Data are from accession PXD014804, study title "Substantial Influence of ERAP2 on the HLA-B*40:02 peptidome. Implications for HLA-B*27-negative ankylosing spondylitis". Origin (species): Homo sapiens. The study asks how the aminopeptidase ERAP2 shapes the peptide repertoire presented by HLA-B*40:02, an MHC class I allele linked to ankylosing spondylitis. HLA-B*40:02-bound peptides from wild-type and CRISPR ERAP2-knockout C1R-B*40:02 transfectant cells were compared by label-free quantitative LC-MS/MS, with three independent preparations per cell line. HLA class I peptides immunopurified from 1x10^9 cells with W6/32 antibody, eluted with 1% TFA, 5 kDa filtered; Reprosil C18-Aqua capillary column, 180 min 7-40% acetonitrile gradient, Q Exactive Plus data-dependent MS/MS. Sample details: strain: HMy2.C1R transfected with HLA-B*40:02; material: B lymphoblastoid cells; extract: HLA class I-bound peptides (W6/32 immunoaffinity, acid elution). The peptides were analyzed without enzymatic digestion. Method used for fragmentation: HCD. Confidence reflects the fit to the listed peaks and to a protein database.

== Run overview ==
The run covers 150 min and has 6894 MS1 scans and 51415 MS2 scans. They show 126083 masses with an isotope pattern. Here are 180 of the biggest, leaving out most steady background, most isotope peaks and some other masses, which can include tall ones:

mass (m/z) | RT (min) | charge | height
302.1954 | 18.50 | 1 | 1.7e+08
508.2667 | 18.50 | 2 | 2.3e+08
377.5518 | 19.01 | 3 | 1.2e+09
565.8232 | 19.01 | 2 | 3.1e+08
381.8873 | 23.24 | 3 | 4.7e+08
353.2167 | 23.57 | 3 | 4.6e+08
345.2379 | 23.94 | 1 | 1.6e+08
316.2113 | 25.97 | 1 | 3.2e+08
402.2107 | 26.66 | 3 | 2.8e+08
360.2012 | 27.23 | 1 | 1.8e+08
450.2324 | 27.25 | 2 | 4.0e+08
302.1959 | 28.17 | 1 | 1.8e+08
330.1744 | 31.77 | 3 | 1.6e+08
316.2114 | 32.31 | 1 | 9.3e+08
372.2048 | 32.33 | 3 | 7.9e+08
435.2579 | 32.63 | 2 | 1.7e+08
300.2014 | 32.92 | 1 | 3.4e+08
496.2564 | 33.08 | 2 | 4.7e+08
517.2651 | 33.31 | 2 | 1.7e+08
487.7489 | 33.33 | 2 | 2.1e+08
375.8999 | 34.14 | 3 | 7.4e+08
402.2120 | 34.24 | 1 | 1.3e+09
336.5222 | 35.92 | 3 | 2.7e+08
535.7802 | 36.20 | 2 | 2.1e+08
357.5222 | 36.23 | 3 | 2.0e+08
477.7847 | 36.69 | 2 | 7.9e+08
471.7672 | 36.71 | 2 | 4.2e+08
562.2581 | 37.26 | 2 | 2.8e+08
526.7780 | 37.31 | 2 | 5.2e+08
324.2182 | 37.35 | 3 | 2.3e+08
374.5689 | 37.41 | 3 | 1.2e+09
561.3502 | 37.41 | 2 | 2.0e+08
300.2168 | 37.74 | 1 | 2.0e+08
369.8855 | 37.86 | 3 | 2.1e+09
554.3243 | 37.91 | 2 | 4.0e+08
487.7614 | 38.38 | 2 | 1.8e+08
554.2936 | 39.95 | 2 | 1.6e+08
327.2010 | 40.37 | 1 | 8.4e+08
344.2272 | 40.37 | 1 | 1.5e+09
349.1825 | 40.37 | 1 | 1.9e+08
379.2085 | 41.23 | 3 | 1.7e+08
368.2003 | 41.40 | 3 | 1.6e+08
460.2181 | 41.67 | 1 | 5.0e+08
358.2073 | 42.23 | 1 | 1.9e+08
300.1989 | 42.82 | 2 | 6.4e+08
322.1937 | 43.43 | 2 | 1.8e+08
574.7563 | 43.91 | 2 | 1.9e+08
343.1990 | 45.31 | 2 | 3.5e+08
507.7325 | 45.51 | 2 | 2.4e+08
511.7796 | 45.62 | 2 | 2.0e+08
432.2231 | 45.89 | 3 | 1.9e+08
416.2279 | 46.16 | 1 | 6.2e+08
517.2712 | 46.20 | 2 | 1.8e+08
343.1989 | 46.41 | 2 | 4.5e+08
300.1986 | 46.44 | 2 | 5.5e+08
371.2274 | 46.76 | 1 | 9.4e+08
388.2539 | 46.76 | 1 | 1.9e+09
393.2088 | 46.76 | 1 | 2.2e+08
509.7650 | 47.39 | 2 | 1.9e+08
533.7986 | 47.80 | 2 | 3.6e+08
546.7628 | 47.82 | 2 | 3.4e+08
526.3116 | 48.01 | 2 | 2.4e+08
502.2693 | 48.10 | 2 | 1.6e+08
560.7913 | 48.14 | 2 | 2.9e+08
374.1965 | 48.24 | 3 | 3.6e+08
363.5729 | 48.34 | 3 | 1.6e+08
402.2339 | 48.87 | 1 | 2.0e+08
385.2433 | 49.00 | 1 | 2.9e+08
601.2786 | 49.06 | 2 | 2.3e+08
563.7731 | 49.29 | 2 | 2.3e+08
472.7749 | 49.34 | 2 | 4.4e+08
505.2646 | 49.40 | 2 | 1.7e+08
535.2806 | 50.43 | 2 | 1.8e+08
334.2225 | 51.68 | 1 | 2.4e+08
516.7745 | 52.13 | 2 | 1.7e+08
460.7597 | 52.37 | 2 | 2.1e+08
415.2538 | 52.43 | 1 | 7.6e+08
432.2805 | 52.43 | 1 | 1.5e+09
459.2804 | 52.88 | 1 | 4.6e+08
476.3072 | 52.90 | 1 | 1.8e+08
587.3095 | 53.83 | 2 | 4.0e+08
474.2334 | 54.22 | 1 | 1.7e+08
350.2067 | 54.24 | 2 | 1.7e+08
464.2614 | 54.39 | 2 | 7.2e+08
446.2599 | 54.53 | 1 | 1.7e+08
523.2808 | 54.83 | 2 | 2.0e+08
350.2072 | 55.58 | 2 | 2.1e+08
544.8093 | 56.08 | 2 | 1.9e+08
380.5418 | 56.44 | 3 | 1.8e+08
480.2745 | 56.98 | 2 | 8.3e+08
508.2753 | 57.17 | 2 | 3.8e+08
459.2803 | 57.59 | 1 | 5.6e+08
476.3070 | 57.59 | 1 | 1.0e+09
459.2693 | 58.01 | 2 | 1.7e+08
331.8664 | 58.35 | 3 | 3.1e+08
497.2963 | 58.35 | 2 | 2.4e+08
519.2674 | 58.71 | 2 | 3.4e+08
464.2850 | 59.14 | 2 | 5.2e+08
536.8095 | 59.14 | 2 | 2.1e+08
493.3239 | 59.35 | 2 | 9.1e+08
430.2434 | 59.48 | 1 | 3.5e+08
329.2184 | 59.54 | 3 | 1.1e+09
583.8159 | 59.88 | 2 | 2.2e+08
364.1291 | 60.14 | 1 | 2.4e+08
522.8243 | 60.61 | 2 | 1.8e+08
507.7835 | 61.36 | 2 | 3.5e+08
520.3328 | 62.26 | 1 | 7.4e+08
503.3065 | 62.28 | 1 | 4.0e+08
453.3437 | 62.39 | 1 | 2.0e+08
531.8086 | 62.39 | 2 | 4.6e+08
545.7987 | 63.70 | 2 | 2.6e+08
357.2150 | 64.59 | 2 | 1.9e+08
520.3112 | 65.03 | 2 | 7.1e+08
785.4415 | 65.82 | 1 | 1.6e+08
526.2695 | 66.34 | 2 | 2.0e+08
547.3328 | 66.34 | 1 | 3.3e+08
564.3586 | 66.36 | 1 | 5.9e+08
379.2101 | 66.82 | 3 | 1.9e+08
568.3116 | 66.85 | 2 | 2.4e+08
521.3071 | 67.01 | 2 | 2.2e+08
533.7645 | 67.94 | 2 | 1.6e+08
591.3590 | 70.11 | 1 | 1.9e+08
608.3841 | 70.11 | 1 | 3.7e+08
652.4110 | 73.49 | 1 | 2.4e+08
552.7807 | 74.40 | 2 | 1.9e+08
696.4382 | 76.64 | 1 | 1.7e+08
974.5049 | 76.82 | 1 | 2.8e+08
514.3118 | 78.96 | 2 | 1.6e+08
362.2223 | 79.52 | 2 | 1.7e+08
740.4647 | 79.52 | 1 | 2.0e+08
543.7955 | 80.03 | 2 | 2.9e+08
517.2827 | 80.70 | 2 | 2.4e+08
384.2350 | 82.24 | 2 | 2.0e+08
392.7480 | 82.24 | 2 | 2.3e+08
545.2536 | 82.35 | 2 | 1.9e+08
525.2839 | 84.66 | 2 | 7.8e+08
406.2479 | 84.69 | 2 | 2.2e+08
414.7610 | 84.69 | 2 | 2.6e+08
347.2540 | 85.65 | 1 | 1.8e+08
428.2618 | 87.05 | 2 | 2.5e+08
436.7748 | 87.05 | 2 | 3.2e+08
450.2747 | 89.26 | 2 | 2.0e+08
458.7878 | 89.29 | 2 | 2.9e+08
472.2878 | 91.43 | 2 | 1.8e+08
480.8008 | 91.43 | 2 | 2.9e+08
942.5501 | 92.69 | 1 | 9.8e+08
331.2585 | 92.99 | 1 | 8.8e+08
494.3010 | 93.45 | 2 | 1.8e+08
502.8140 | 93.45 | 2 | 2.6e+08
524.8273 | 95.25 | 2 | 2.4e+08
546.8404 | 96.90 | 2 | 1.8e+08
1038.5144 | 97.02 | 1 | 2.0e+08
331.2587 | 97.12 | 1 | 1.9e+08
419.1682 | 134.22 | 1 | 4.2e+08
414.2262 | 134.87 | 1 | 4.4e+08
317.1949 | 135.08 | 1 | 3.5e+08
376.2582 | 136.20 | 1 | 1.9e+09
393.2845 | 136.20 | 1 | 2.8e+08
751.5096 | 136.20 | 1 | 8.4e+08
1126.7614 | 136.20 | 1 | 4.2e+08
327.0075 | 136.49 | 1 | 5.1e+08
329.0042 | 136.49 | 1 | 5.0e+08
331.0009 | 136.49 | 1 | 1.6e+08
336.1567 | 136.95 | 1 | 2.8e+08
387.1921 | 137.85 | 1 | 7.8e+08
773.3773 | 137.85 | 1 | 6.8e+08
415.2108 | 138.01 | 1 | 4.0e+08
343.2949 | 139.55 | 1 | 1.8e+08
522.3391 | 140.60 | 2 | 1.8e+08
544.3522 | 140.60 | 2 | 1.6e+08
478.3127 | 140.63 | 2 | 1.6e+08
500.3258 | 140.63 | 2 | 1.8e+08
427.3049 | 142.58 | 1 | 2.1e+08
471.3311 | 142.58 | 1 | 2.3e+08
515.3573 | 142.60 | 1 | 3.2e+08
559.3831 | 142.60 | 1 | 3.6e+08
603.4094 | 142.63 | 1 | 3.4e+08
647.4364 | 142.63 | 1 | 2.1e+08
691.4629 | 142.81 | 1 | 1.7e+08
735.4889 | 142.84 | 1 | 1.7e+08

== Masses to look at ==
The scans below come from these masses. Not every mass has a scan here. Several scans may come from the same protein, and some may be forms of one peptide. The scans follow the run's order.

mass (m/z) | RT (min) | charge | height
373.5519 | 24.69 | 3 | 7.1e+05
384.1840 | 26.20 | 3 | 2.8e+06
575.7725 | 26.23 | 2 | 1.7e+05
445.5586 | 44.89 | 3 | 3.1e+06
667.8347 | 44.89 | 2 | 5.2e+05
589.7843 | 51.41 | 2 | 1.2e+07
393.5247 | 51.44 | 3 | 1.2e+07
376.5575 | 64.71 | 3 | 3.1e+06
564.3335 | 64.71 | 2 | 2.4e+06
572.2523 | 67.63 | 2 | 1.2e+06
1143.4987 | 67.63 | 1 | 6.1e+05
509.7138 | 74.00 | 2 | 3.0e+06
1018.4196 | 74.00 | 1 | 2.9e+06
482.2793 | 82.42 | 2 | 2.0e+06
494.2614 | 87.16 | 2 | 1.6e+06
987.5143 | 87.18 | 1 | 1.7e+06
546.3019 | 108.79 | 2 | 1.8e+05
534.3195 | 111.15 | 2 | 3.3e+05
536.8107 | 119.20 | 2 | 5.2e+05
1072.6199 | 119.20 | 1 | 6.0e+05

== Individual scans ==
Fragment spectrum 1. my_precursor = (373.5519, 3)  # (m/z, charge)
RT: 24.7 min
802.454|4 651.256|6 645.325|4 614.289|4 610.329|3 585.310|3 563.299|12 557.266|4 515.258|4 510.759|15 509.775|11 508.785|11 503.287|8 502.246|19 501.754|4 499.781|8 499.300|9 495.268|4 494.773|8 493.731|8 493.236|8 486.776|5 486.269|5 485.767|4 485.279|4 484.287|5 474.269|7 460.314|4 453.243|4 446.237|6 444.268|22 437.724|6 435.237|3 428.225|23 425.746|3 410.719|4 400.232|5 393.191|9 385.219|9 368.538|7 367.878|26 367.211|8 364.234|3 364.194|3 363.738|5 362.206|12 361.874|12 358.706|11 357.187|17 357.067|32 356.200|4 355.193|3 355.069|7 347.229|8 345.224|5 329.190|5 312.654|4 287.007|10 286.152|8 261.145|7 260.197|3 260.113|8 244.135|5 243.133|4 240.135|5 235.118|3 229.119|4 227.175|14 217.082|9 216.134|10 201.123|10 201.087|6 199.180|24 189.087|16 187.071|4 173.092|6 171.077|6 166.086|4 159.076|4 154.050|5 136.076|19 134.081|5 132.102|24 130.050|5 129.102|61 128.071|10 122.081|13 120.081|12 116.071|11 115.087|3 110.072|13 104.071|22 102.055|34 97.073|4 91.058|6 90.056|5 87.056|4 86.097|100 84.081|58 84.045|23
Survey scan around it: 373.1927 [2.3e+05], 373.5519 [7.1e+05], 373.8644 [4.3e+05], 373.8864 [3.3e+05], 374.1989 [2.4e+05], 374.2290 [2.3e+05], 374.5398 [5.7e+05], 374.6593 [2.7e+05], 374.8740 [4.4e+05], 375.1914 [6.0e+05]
Candidates, best first:
- KEKDGTISKL 0.85
From: IQ domain-containing protein E (IQCE, Q6IPM2)
Fragment assignments:
84.045  imm E-H2O
84.081  imm K-NH3
86.097  imm L/I
102.055  imm E
132.102  y1
240.135  b2-H2O
260.197  y2
347.229  y3
367.211  y7++
367.878  p-NH3+++
460.314  y4
485.767  b9-NH3++
486.776  y9-H2O++

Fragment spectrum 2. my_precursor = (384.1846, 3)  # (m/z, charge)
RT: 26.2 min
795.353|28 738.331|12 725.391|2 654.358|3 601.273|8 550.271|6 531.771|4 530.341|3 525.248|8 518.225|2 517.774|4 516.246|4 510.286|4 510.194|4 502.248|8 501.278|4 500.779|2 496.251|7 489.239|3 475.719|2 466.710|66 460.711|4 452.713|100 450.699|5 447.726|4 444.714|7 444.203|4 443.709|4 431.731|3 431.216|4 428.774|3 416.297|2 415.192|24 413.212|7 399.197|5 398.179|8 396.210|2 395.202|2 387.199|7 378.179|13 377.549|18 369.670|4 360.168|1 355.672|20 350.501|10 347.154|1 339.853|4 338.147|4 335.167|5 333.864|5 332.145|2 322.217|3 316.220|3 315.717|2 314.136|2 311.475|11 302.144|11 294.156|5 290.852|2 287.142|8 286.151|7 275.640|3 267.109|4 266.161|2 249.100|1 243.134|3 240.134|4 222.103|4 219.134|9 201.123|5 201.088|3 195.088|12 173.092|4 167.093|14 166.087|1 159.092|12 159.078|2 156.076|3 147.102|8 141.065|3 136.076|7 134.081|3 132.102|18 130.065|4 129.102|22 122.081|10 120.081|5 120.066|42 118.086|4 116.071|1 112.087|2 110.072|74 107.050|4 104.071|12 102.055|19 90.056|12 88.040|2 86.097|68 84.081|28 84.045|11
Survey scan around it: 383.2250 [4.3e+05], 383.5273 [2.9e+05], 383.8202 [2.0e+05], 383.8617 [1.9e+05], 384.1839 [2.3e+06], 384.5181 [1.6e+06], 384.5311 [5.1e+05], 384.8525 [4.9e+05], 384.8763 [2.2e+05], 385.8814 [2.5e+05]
Candidates, best first:
- REEWHGHVT 0.99
From: N-alpha-acetyltransferase 20 (NAA20, P61599)
Fragment assignments:
84.045  imm E-H2O
102.055  y1-H2O
110.072  imm H
112.087  imm R-NH3
120.066  y1
159.092  imm W
201.123  y2-H2O
219.134  y2
275.640  y5++
286.151  b2
294.156  GHV internal
332.145  HGH internal
369.670  b5++
378.179  p-H2O+++
387.199  a3
395.202  y4-H2O
398.179  b6++
413.212  y4
415.192  b3
431.216  HGHV internal
466.710  b7++
516.246  b8++
518.225  WHGH internal
550.271  y5
601.273  b4
738.331  b5
795.353  b6

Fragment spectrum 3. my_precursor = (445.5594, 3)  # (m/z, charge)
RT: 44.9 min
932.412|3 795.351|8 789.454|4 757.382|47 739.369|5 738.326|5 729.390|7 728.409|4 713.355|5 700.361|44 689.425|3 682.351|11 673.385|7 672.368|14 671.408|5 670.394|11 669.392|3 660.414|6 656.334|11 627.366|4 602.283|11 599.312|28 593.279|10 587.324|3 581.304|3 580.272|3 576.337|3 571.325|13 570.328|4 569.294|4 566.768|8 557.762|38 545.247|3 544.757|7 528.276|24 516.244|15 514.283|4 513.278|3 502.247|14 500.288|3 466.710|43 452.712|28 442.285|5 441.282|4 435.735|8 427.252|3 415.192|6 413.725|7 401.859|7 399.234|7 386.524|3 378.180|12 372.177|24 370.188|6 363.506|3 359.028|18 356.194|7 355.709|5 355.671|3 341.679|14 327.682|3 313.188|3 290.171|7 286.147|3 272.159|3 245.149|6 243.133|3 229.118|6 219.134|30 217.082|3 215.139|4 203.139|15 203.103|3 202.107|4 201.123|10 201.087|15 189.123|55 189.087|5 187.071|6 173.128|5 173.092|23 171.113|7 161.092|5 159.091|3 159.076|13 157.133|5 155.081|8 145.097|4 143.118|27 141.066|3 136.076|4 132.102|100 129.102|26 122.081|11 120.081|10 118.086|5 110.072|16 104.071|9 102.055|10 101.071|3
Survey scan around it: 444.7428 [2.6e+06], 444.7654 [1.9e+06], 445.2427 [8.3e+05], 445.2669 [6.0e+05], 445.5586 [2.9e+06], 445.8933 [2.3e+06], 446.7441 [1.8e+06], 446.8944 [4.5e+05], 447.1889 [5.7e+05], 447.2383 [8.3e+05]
Against scan 2, this peptide measures about 184.12 Da heavier. Shared peaks include scan 2's b2, b3, b5, b6, b7++ and b8++.
Candidates, best first:
- REEWHGHVTAL 0.99
From: N-alpha-acetyltransferase 20 (NAA20, P61599)
Fragment assignments:
102.055  imm E
110.072  imm H
132.102  y1
159.091  imm W
203.139  y2
272.159  VTA internal
286.147  b2
415.192  b3
466.710  b7++
516.244  b8++
557.762  b9-H2O++
566.768  b9++
593.279  b10-H2O++
602.283  b10++
738.326  b5
795.351  b6
932.412  b7

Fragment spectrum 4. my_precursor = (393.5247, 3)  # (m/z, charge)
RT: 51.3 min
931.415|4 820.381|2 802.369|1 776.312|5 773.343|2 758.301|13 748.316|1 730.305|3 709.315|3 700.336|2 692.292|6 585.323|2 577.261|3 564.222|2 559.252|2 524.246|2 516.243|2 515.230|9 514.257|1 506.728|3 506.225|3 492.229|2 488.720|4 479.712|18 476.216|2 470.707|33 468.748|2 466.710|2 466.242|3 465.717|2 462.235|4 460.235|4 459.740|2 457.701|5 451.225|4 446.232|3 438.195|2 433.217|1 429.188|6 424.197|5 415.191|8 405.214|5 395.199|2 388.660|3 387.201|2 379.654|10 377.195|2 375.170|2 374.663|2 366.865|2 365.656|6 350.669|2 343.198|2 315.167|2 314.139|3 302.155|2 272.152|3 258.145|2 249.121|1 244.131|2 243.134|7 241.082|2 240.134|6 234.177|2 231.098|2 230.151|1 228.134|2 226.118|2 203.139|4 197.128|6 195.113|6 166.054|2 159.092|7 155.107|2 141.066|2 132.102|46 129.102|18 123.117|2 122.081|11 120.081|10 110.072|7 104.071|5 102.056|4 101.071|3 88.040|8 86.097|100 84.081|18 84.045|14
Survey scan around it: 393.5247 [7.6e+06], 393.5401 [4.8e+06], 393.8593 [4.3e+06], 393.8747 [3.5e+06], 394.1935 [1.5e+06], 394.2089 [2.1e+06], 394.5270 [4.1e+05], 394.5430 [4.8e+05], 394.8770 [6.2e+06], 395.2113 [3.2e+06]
Relative to scan 3, the neutral mass is about 156.10 Da lighter. Recurring here: scan 3's y1 and y2. Moved by the same mass, divided by the ion's charge: scan 3's b7 to 776.312 (b6 here), b7++ to 388.660 (b6++ here), b8++ to 438.195 (b7++ here), b9++ to 488.720 (b8++ here).
Candidates, best first:
- EEWHGHVTAL 0.90
From: N-alpha-acetyltransferase 20 (NAA20, P61599)
Fragment assignments:
84.045  imm E-H2O
86.097  imm L/I
102.056  a1
110.072  imm H
132.102  y1
159.092  imm W
203.139  y2
231.098  a2
241.082  b2-H2O
379.654  b6-H2O++
388.660  b6++
429.188  b7-H2O++
438.195  b7++
479.712  b8-H2O++
488.720  b8++
515.230  b9-H2O++
564.222  b4-H2O
748.316  a6
758.301  b6-H2O
776.312  b6

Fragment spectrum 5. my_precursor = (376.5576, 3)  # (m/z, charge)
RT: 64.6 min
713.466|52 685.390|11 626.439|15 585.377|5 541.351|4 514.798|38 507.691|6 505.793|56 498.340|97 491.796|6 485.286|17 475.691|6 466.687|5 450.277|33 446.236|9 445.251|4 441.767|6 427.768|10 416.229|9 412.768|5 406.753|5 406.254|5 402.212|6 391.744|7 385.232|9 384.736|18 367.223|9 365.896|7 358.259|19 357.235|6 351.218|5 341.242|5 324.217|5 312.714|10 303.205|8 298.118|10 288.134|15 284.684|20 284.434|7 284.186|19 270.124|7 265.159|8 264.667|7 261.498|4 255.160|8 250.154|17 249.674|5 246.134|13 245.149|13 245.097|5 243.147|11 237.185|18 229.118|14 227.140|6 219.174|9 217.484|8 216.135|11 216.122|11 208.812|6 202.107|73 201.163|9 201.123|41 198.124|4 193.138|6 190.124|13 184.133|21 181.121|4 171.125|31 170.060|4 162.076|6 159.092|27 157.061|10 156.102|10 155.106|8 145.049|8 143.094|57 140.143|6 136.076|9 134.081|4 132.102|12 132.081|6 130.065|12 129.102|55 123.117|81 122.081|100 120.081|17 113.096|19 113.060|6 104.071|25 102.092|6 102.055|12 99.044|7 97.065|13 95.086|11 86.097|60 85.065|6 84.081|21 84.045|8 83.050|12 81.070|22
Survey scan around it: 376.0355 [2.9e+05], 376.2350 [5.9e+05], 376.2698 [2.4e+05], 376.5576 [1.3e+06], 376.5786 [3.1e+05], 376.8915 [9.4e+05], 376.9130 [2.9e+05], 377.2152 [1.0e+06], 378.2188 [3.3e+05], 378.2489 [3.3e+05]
Candidates, best first:
- VEWSKPRLL 0.99
From: IQ domain-containing protein E (IQCE, Q6IPM2)
Fragment assignments:
84.045  imm E-H2O
84.081  imm K-NH3
86.097  imm L/I
102.055  imm E
132.102  y1
159.092  imm W
201.123  a2
229.118  b2
249.674  y4++
357.235  y6++
402.212  WSK internal
441.767  y7-NH3++
450.277  y7++
498.340  y4
505.793  y8-H2O++
514.798  y8++
626.439  y5
713.466  y6

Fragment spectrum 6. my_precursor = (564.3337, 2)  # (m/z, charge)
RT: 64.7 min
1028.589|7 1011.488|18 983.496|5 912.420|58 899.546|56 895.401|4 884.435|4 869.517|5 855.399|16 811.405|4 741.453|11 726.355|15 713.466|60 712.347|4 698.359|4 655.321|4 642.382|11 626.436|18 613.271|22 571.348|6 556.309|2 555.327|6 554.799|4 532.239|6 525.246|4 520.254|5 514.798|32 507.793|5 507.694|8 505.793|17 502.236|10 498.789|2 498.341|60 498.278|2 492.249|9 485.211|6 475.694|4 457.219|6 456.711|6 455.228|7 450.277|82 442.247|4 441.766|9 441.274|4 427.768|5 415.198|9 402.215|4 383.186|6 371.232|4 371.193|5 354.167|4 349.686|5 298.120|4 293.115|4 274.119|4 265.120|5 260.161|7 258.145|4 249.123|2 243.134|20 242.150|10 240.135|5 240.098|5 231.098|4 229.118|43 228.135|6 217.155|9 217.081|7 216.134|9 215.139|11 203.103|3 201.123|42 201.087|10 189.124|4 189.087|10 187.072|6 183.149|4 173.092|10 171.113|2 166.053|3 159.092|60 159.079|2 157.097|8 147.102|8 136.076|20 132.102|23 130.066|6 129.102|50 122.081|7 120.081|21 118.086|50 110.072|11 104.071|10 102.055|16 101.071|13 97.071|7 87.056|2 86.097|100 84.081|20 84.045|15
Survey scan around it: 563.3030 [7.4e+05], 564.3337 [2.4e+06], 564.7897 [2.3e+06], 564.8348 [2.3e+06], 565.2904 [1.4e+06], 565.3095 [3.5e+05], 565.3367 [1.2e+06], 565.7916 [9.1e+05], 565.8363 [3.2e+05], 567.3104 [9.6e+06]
The same neutral mass as scan 5, at another charge and at about the same time. Shared peaks include scan 5's b2, y1, y4, y5, y6, y7++ and y8++.
Candidates, best first:
- VEWSKPRLL 0.99
From: IQ domain-containing protein E (IQCE, Q6IPM2)
Fragment assignments:
84.045  imm E-H2O
84.081  imm K-NH3
86.097  imm L/I
102.055  imm E
132.102  y1
159.092  imm W
201.123  a2
216.134  SK internal
229.118  b2
274.119  WS internal
402.215  WSK internal
415.198  b3
441.274  y7-H2O++
441.766  y7-NH3++
442.247  b7++
450.277  y7++
498.341  y4
498.789  b8++
505.793  y8-H2O++
514.798  y8++
555.327  p-H2O++
626.436  y5
713.466  y6
899.546  y7
1028.589  y8

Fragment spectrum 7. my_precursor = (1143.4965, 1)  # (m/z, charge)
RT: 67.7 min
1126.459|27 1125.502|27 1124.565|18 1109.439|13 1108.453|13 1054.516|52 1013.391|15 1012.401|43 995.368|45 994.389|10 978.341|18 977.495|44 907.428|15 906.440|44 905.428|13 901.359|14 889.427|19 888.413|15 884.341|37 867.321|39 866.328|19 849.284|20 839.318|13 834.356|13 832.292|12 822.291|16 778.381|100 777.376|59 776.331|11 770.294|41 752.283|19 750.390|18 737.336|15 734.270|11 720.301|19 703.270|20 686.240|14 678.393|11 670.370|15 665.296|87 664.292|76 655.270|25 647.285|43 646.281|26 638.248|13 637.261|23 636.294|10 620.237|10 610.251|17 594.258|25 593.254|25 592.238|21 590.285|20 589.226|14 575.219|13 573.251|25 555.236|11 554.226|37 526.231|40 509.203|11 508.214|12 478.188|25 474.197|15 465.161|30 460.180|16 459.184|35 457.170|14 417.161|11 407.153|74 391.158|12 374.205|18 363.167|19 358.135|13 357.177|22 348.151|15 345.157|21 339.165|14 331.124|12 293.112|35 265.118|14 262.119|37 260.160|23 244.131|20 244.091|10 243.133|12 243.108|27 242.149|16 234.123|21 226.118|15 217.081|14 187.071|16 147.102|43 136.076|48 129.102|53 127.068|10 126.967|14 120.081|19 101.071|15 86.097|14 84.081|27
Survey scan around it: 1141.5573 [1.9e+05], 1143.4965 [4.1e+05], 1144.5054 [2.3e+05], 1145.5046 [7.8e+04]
Candidates, best first:
- YENFTDNQL 0.99
From: Free fatty acid receptor 2 (FFAR2, O15552)
Fragment assignments:
86.097  imm L/I
101.071  imm Q
120.081  imm F
136.076  imm Y
242.149  y2-H2O
260.160  y2
265.118  a2
293.112  b2
331.124  TDN internal
345.157  NFT-H2O internal
358.135  DNQ internal
363.167  NFT internal
374.205  y3
391.158  ENF internal
407.153  b3
459.184  TDNQ internal
526.231  a4
554.226  b4
573.251  y5-NH3
590.285  y5
637.261  b5-H2O
638.248  b5-NH3
655.270  b5
737.336  y6
752.283  b6-H2O
770.294  b6
834.356  y7-NH3
866.328  b7-H2O
867.321  b7-NH3
884.341  b7
994.389  b8-H2O
995.368  b8-NH3
1012.401  b8
1125.502  p-H2O
1126.459  p-NH3

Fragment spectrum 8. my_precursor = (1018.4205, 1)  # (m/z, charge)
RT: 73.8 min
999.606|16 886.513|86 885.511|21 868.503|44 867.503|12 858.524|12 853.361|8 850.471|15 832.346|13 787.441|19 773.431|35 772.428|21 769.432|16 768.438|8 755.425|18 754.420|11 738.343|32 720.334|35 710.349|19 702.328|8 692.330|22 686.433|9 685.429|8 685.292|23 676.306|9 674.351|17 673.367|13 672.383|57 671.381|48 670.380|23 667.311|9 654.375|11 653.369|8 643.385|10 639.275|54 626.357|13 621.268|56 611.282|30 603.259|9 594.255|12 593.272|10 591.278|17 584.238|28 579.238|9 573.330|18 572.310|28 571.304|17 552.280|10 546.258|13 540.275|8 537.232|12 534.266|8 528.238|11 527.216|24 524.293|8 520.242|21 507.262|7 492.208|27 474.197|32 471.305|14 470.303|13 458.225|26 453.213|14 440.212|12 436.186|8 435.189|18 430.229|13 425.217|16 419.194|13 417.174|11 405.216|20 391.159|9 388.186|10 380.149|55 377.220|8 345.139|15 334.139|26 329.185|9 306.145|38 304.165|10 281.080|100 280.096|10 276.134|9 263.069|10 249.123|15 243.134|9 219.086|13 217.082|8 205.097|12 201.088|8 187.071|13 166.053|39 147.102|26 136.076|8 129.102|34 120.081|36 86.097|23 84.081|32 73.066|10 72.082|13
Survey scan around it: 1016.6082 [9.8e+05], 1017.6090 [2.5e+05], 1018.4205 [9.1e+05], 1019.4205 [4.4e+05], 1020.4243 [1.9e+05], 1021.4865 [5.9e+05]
Candidates, best first:
- GEFTGFVDM[Oxidation] 0.99
From: 116 kDa U5 small nuclear ribonucleoprotein component (EFTUD2, Q15029)
Fragment assignments:
72.082  imm V
120.081  imm F
166.053  y1
187.071  b2
217.082  y2-CH4SO
263.069  y2-H2O
281.080  y2
304.165  GFV internal
306.145  a3
334.139  b3
380.149  y3
405.216  TGFV internal
417.174  b4-H2O
419.194  GFVD internal
435.189  b4
453.213  FTGF internal
474.197  b5-H2O
492.208  b5
520.242  y5-CH4SO
527.216  y4
584.238  y5
611.282  a6
621.268  b6-H2O
639.275  b6
685.292  y6
710.349  a7
720.334  b7-H2O
738.343  b7
832.346  y7

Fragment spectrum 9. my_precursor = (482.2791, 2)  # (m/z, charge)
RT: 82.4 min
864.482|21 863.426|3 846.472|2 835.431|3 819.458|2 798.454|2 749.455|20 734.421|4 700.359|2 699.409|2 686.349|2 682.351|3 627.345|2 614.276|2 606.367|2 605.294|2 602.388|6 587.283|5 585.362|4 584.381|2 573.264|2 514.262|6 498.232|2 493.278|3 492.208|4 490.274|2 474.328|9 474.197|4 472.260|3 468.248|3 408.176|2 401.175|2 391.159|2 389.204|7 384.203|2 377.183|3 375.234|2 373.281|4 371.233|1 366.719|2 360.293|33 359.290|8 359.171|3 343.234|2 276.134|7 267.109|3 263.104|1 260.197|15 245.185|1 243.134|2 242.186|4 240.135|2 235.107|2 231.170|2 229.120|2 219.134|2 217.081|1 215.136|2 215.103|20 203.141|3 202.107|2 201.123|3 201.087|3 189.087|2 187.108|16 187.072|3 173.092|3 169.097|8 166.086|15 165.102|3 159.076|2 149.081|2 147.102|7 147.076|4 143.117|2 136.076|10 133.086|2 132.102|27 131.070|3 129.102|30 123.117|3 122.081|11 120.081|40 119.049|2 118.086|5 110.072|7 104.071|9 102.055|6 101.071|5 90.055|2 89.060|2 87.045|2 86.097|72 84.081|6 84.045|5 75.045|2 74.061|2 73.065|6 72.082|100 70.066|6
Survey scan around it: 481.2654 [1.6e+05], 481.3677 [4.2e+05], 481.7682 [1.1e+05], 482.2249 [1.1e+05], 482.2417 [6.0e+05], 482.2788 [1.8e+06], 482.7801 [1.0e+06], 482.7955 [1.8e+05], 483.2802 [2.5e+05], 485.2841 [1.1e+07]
Candidates, best first:
- VDFQTLKL 0.99
From: DNA replication licensing factor MCM5 (MCM5, P33992)
Fragment assignments:
72.082  imm V
74.061  imm T
84.045  imm Q-NH3
84.081  imm K-NH3
86.097  imm L/I
101.071  imm Q
120.081  imm F
132.102  y1
187.108  a2
215.103  b2
235.107  DF-CO internal
242.186  y2-H2O
260.197  y2
263.104  DF internal
276.134  FQ internal
343.234  TLK internal
359.171  FQT-H2O internal
366.719  y6-NH3++
373.281  y3
375.234  y6++
377.183  FQT internal
391.159  DFQ internal
474.328  y4
492.208  DFQT internal
573.264  b5-H2O
584.381  y5-H2O
585.362  y5-NH3
602.388  y5
686.349  b6-H2O
749.455  y6
846.472  y7-H2O
864.482  y7

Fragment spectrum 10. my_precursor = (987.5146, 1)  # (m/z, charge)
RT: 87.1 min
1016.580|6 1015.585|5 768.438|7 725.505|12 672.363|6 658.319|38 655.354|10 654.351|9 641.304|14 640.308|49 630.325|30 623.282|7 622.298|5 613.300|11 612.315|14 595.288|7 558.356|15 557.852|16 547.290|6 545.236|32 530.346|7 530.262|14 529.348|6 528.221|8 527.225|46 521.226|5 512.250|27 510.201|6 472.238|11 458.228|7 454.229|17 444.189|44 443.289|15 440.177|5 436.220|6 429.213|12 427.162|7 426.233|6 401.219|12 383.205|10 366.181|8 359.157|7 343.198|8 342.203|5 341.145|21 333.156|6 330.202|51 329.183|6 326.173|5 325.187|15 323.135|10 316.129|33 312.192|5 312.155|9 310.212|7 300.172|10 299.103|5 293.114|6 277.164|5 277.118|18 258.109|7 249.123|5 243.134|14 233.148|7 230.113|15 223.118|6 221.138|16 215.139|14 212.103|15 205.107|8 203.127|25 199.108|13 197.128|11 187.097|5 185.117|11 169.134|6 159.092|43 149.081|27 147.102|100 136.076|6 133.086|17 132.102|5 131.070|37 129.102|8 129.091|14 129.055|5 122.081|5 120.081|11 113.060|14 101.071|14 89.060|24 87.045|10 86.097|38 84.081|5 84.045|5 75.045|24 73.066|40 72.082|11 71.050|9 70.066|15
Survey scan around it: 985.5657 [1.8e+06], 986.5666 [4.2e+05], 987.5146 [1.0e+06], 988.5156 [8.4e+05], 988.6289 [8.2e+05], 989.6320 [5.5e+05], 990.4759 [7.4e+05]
Candidates, best first:
- WEQTLPTL 0.99
From: Transient receptor potential cation channel subfamily V member 2 (TRPV2, Q9Y5S1)
Fragment assignments:
70.066  imm P
84.045  imm E-H2O
86.097  imm L/I
101.071  imm Q
132.102  y1
159.092  imm W
215.139  y2-H2O
233.148  y2
312.192  y3-H2O
316.129  b2
325.187  QTL-H2O internal
330.202  y3
341.145  EQT-H2O internal
343.198  QTL internal
359.157  EQT internal
443.289  y4
444.189  b3
472.238  EQTL internal
527.225  b4-H2O
545.236  b4
630.325  a5
640.308  b5-H2O
658.319  b5

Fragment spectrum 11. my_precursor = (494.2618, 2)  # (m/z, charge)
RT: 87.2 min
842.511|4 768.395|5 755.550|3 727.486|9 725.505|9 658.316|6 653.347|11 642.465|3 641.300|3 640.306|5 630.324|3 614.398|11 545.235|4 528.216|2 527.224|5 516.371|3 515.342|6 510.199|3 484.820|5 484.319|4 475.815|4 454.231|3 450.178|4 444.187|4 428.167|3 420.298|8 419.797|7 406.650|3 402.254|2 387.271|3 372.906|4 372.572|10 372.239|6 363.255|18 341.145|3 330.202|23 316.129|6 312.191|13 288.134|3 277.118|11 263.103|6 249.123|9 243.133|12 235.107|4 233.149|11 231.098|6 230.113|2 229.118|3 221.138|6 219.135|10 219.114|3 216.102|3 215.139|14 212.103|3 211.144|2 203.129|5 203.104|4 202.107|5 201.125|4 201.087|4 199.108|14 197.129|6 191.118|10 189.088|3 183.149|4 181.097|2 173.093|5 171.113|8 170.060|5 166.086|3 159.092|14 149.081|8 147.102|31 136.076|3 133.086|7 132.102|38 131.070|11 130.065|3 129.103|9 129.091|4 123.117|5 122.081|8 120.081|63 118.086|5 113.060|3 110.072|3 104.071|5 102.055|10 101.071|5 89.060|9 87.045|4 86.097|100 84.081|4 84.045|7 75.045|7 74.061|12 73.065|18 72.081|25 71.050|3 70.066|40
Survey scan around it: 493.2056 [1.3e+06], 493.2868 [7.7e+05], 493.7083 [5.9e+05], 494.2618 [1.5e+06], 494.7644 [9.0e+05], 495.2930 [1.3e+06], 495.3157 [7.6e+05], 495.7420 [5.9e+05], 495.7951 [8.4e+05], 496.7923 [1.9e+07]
Same neutral mass as scan 10, at another charge and at about the same time. Recurring here: that scan's b2, b3, b4, b5, y1, y2 and y3.
Candidates, best first:
- WEQTLPTL 0.99
From: Transient receptor potential cation channel subfamily V member 2 (TRPV2, Q9Y5S1)
Fragment assignments:
70.066  imm P
74.061  imm T
84.045  imm E-H2O
86.097  imm L/I
101.071  imm Q
102.055  imm E
132.102  y1
159.092  imm W
215.139  y2-H2O
233.149  y2
288.134  a2
312.191  y3-H2O
316.129  b2
330.202  y3
444.187  b3
527.224  b4-H2O
545.235  b4
630.324  a5
640.306  b5-H2O
658.316  b5

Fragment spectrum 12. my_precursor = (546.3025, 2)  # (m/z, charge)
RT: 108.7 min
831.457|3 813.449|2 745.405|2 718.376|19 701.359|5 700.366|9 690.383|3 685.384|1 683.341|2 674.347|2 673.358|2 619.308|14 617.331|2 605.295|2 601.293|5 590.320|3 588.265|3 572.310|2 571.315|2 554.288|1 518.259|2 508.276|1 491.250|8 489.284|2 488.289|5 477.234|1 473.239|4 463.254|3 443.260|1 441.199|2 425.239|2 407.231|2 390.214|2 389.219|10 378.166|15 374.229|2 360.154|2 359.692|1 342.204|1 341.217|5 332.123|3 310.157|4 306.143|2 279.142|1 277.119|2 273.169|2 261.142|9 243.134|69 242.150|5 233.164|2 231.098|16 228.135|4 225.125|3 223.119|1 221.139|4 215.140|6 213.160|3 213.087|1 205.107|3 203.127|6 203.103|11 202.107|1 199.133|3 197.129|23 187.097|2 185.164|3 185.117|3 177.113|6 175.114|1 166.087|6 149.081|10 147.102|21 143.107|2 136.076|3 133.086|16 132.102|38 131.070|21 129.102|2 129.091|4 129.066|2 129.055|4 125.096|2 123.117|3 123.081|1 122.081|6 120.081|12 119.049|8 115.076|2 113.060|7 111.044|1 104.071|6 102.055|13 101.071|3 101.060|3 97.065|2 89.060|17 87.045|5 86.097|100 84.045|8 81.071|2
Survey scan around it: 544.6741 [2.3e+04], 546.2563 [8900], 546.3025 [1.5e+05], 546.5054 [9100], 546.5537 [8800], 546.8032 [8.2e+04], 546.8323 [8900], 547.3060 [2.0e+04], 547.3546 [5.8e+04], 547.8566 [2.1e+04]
Candidates, best first:
- TEFLQVIEI 0.99
From: BRISC complex subunit Abraxas 2 (ABRAXAS2, Q15018)
Fragment assignments:
84.045  imm E-H2O
86.097  imm L/I
101.071  imm Q
102.055  imm E
120.081  imm F
132.102  y1
185.164  VI-CO internal
203.103  a2
213.087  b2-H2O
213.160  VI internal
228.135  QV internal
231.098  b2
242.150  LQ internal
243.134  y2-H2O
261.142  y2
277.119  EF internal
341.217  LQV internal
342.204  VIE internal
360.154  b3-H2O
374.229  y3
378.166  b3
389.219  FLQ internal
463.254  a4
473.239  b4-H2O
488.289  FLQV internal
491.250  b4
518.259  EFLQ internal
601.293  b5-H2O
619.308  b5
690.383  a6
700.366  b6-H2O
718.376  b6
813.449  b7-H2O
831.457  b7

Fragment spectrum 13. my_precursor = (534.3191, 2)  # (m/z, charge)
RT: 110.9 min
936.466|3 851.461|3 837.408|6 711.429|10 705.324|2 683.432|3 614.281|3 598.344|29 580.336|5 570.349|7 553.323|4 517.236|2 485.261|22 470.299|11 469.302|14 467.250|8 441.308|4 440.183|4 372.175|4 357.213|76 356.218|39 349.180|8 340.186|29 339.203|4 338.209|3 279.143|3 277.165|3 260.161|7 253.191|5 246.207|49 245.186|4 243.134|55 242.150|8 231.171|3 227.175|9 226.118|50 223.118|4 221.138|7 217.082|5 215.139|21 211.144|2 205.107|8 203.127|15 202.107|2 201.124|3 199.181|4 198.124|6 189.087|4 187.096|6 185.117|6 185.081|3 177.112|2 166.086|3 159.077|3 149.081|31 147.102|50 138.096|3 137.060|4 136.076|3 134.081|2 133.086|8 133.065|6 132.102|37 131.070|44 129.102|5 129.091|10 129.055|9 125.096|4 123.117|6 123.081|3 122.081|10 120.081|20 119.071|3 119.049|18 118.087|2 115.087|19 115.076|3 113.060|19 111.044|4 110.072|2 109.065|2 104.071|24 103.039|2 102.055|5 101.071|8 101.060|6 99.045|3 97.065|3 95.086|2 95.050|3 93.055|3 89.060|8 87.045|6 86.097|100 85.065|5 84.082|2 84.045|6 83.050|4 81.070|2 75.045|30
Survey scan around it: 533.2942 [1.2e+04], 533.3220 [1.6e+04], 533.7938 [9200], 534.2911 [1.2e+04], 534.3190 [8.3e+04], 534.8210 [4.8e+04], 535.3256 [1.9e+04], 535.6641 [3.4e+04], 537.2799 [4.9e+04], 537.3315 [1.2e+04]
Candidates, best first:
- LEILEIPQL 0.99
From: Conserved oligomeric Golgi complex subunit 8 (COG8, Q96MW5)
Fragment assignments:
84.045  imm E-H2O
86.097  imm L/I
101.071  imm Q
102.055  imm E
132.102  y1
215.139  a2
242.150  y2-H2O
243.134  b2
260.161  y2
338.209  b3-H2O
339.203  y3-H2O
340.186  y3-NH3
356.218  b3
357.213  y3
441.308  a4
469.302  b4
470.299  y4
485.261  EILE internal
570.349  a5
580.336  b5-H2O
598.344  b5
683.432  a6
711.429  b6

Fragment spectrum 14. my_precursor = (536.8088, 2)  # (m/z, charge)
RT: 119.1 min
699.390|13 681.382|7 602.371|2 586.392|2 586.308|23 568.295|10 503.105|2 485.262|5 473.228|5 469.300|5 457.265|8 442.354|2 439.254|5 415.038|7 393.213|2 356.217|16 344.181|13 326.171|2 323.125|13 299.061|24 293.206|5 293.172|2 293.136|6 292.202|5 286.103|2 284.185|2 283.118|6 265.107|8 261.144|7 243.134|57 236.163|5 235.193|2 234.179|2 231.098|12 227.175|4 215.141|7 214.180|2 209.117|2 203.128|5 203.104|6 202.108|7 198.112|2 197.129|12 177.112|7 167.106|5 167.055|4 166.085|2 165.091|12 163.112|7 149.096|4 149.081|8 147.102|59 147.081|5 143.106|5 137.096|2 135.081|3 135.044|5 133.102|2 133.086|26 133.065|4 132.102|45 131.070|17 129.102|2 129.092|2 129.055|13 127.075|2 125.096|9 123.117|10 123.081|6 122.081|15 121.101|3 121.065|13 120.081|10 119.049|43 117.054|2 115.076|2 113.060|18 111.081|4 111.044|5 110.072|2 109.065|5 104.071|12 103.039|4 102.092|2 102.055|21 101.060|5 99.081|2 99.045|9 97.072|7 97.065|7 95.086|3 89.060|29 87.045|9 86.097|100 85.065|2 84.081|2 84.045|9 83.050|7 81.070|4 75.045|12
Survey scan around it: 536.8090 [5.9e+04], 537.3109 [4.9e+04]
Candidates, best first:
- TEILEILEI 0.99
From: Conserved oligomeric Golgi complex subunit 8 (COG8, Q96MW5)
Fragment assignments:
84.045  imm E-H2O
86.097  imm L/I
102.055  imm E
132.102  y1
203.104  a2
231.098  b2
243.134  y2-H2O
261.144  y2
326.171  b3-H2O
344.181  b3
356.217  y3-H2O
439.254  b4-H2O
457.265  b4
469.300  y4-H2O
485.262  EILE internal
568.295  b5-H2O
586.308  b5
681.382  b6-H2O
699.390  b6

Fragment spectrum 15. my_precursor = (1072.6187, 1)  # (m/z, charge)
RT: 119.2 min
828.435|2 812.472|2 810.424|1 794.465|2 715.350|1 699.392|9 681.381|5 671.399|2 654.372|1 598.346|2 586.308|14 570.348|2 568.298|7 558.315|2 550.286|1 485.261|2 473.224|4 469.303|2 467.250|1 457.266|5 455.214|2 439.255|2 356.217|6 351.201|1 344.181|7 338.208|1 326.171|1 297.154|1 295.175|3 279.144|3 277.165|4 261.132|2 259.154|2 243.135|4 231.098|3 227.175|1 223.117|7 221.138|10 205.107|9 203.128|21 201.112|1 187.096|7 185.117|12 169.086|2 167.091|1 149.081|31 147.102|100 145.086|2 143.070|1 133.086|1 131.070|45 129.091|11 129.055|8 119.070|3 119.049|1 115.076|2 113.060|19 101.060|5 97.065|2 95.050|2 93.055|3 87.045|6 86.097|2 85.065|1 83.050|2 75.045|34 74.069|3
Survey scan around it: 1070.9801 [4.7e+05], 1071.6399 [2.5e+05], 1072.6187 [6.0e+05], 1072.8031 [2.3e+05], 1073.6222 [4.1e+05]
The same neutral mass as scan 14, at another charge and at about the same time. The peaks in common include scan 14's b2, b3, b4, b5 and b6.
Candidates, best first:
- TEILEILEI 0.90
From: Conserved oligomeric Golgi complex subunit 8 (COG8, Q96MW5)
Fragment assignments:
86.097  imm L/I
231.098  b2
243.135  y2-H2O
344.181  b3
356.217  y3-H2O
439.255  b4-H2O
457.266  b4
469.303  y4-H2O
558.315  a5
568.298  b5-H2O
586.308  b5
598.346  y5-H2O
671.399  a6
681.381  b6-H2O
699.392  b6
794.465  b7-H2O
812.472  b7

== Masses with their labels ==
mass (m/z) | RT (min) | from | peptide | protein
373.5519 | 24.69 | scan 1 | KEKDGTISKL | IQCE
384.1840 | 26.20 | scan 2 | REEWHGHVT | NAA20
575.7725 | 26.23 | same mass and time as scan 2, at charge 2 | REEWHGHVT | NAA20
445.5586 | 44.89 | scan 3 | REEWHGHVTAL | NAA20
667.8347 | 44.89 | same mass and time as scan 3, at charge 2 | REEWHGHVTAL | NAA20
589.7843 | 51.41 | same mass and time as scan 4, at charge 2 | EEWHGHVTAL | NAA20
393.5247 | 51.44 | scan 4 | EEWHGHVTAL | NAA20
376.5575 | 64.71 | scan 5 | VEWSKPRLL | IQCE
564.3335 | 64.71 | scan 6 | VEWSKPRLL | IQCE
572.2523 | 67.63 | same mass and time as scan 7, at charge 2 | YENFTDNQL | FFAR2
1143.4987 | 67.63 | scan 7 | YENFTDNQL | FFAR2
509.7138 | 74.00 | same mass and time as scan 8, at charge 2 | GEFTGFVDM[Oxidation] | EFTUD2
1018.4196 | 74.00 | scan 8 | GEFTGFVDM[Oxidation] | EFTUD2
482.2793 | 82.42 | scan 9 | VDFQTLKL | MCM5
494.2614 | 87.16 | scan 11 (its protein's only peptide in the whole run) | WEQTLPTL | TRPV2 (rests on one peptide)
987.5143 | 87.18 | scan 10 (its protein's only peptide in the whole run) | WEQTLPTL | TRPV2 (rests on one peptide)
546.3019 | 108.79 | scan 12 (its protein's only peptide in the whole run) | TEFLQVIEI | ABRAXAS2 (rests on one peptide)
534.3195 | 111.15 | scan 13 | LEILEIPQL | COG8
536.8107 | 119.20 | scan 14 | TEILEILEI | COG8
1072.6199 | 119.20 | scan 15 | TEILEILEI | COG8

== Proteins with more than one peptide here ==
- Scans 1, 5 and 6: 2 peptides of IQ domain-containing protein E (IQCE, Q6IPM2). These scans cover residues 227-236 and 332-340 of its 695 residues.
- Scans 2, 3 and 4: 3 peptides of N-alpha-acetyltransferase 20 (NAA20, P61599). These scans cover residues 67-77 of its 178 residues.
- Scans 13, 14 and 15: 2 peptides of Conserved oligomeric Golgi complex subunit 8 (COG8, Q96MW5). These scans cover residues 150-161 of its 612 residues.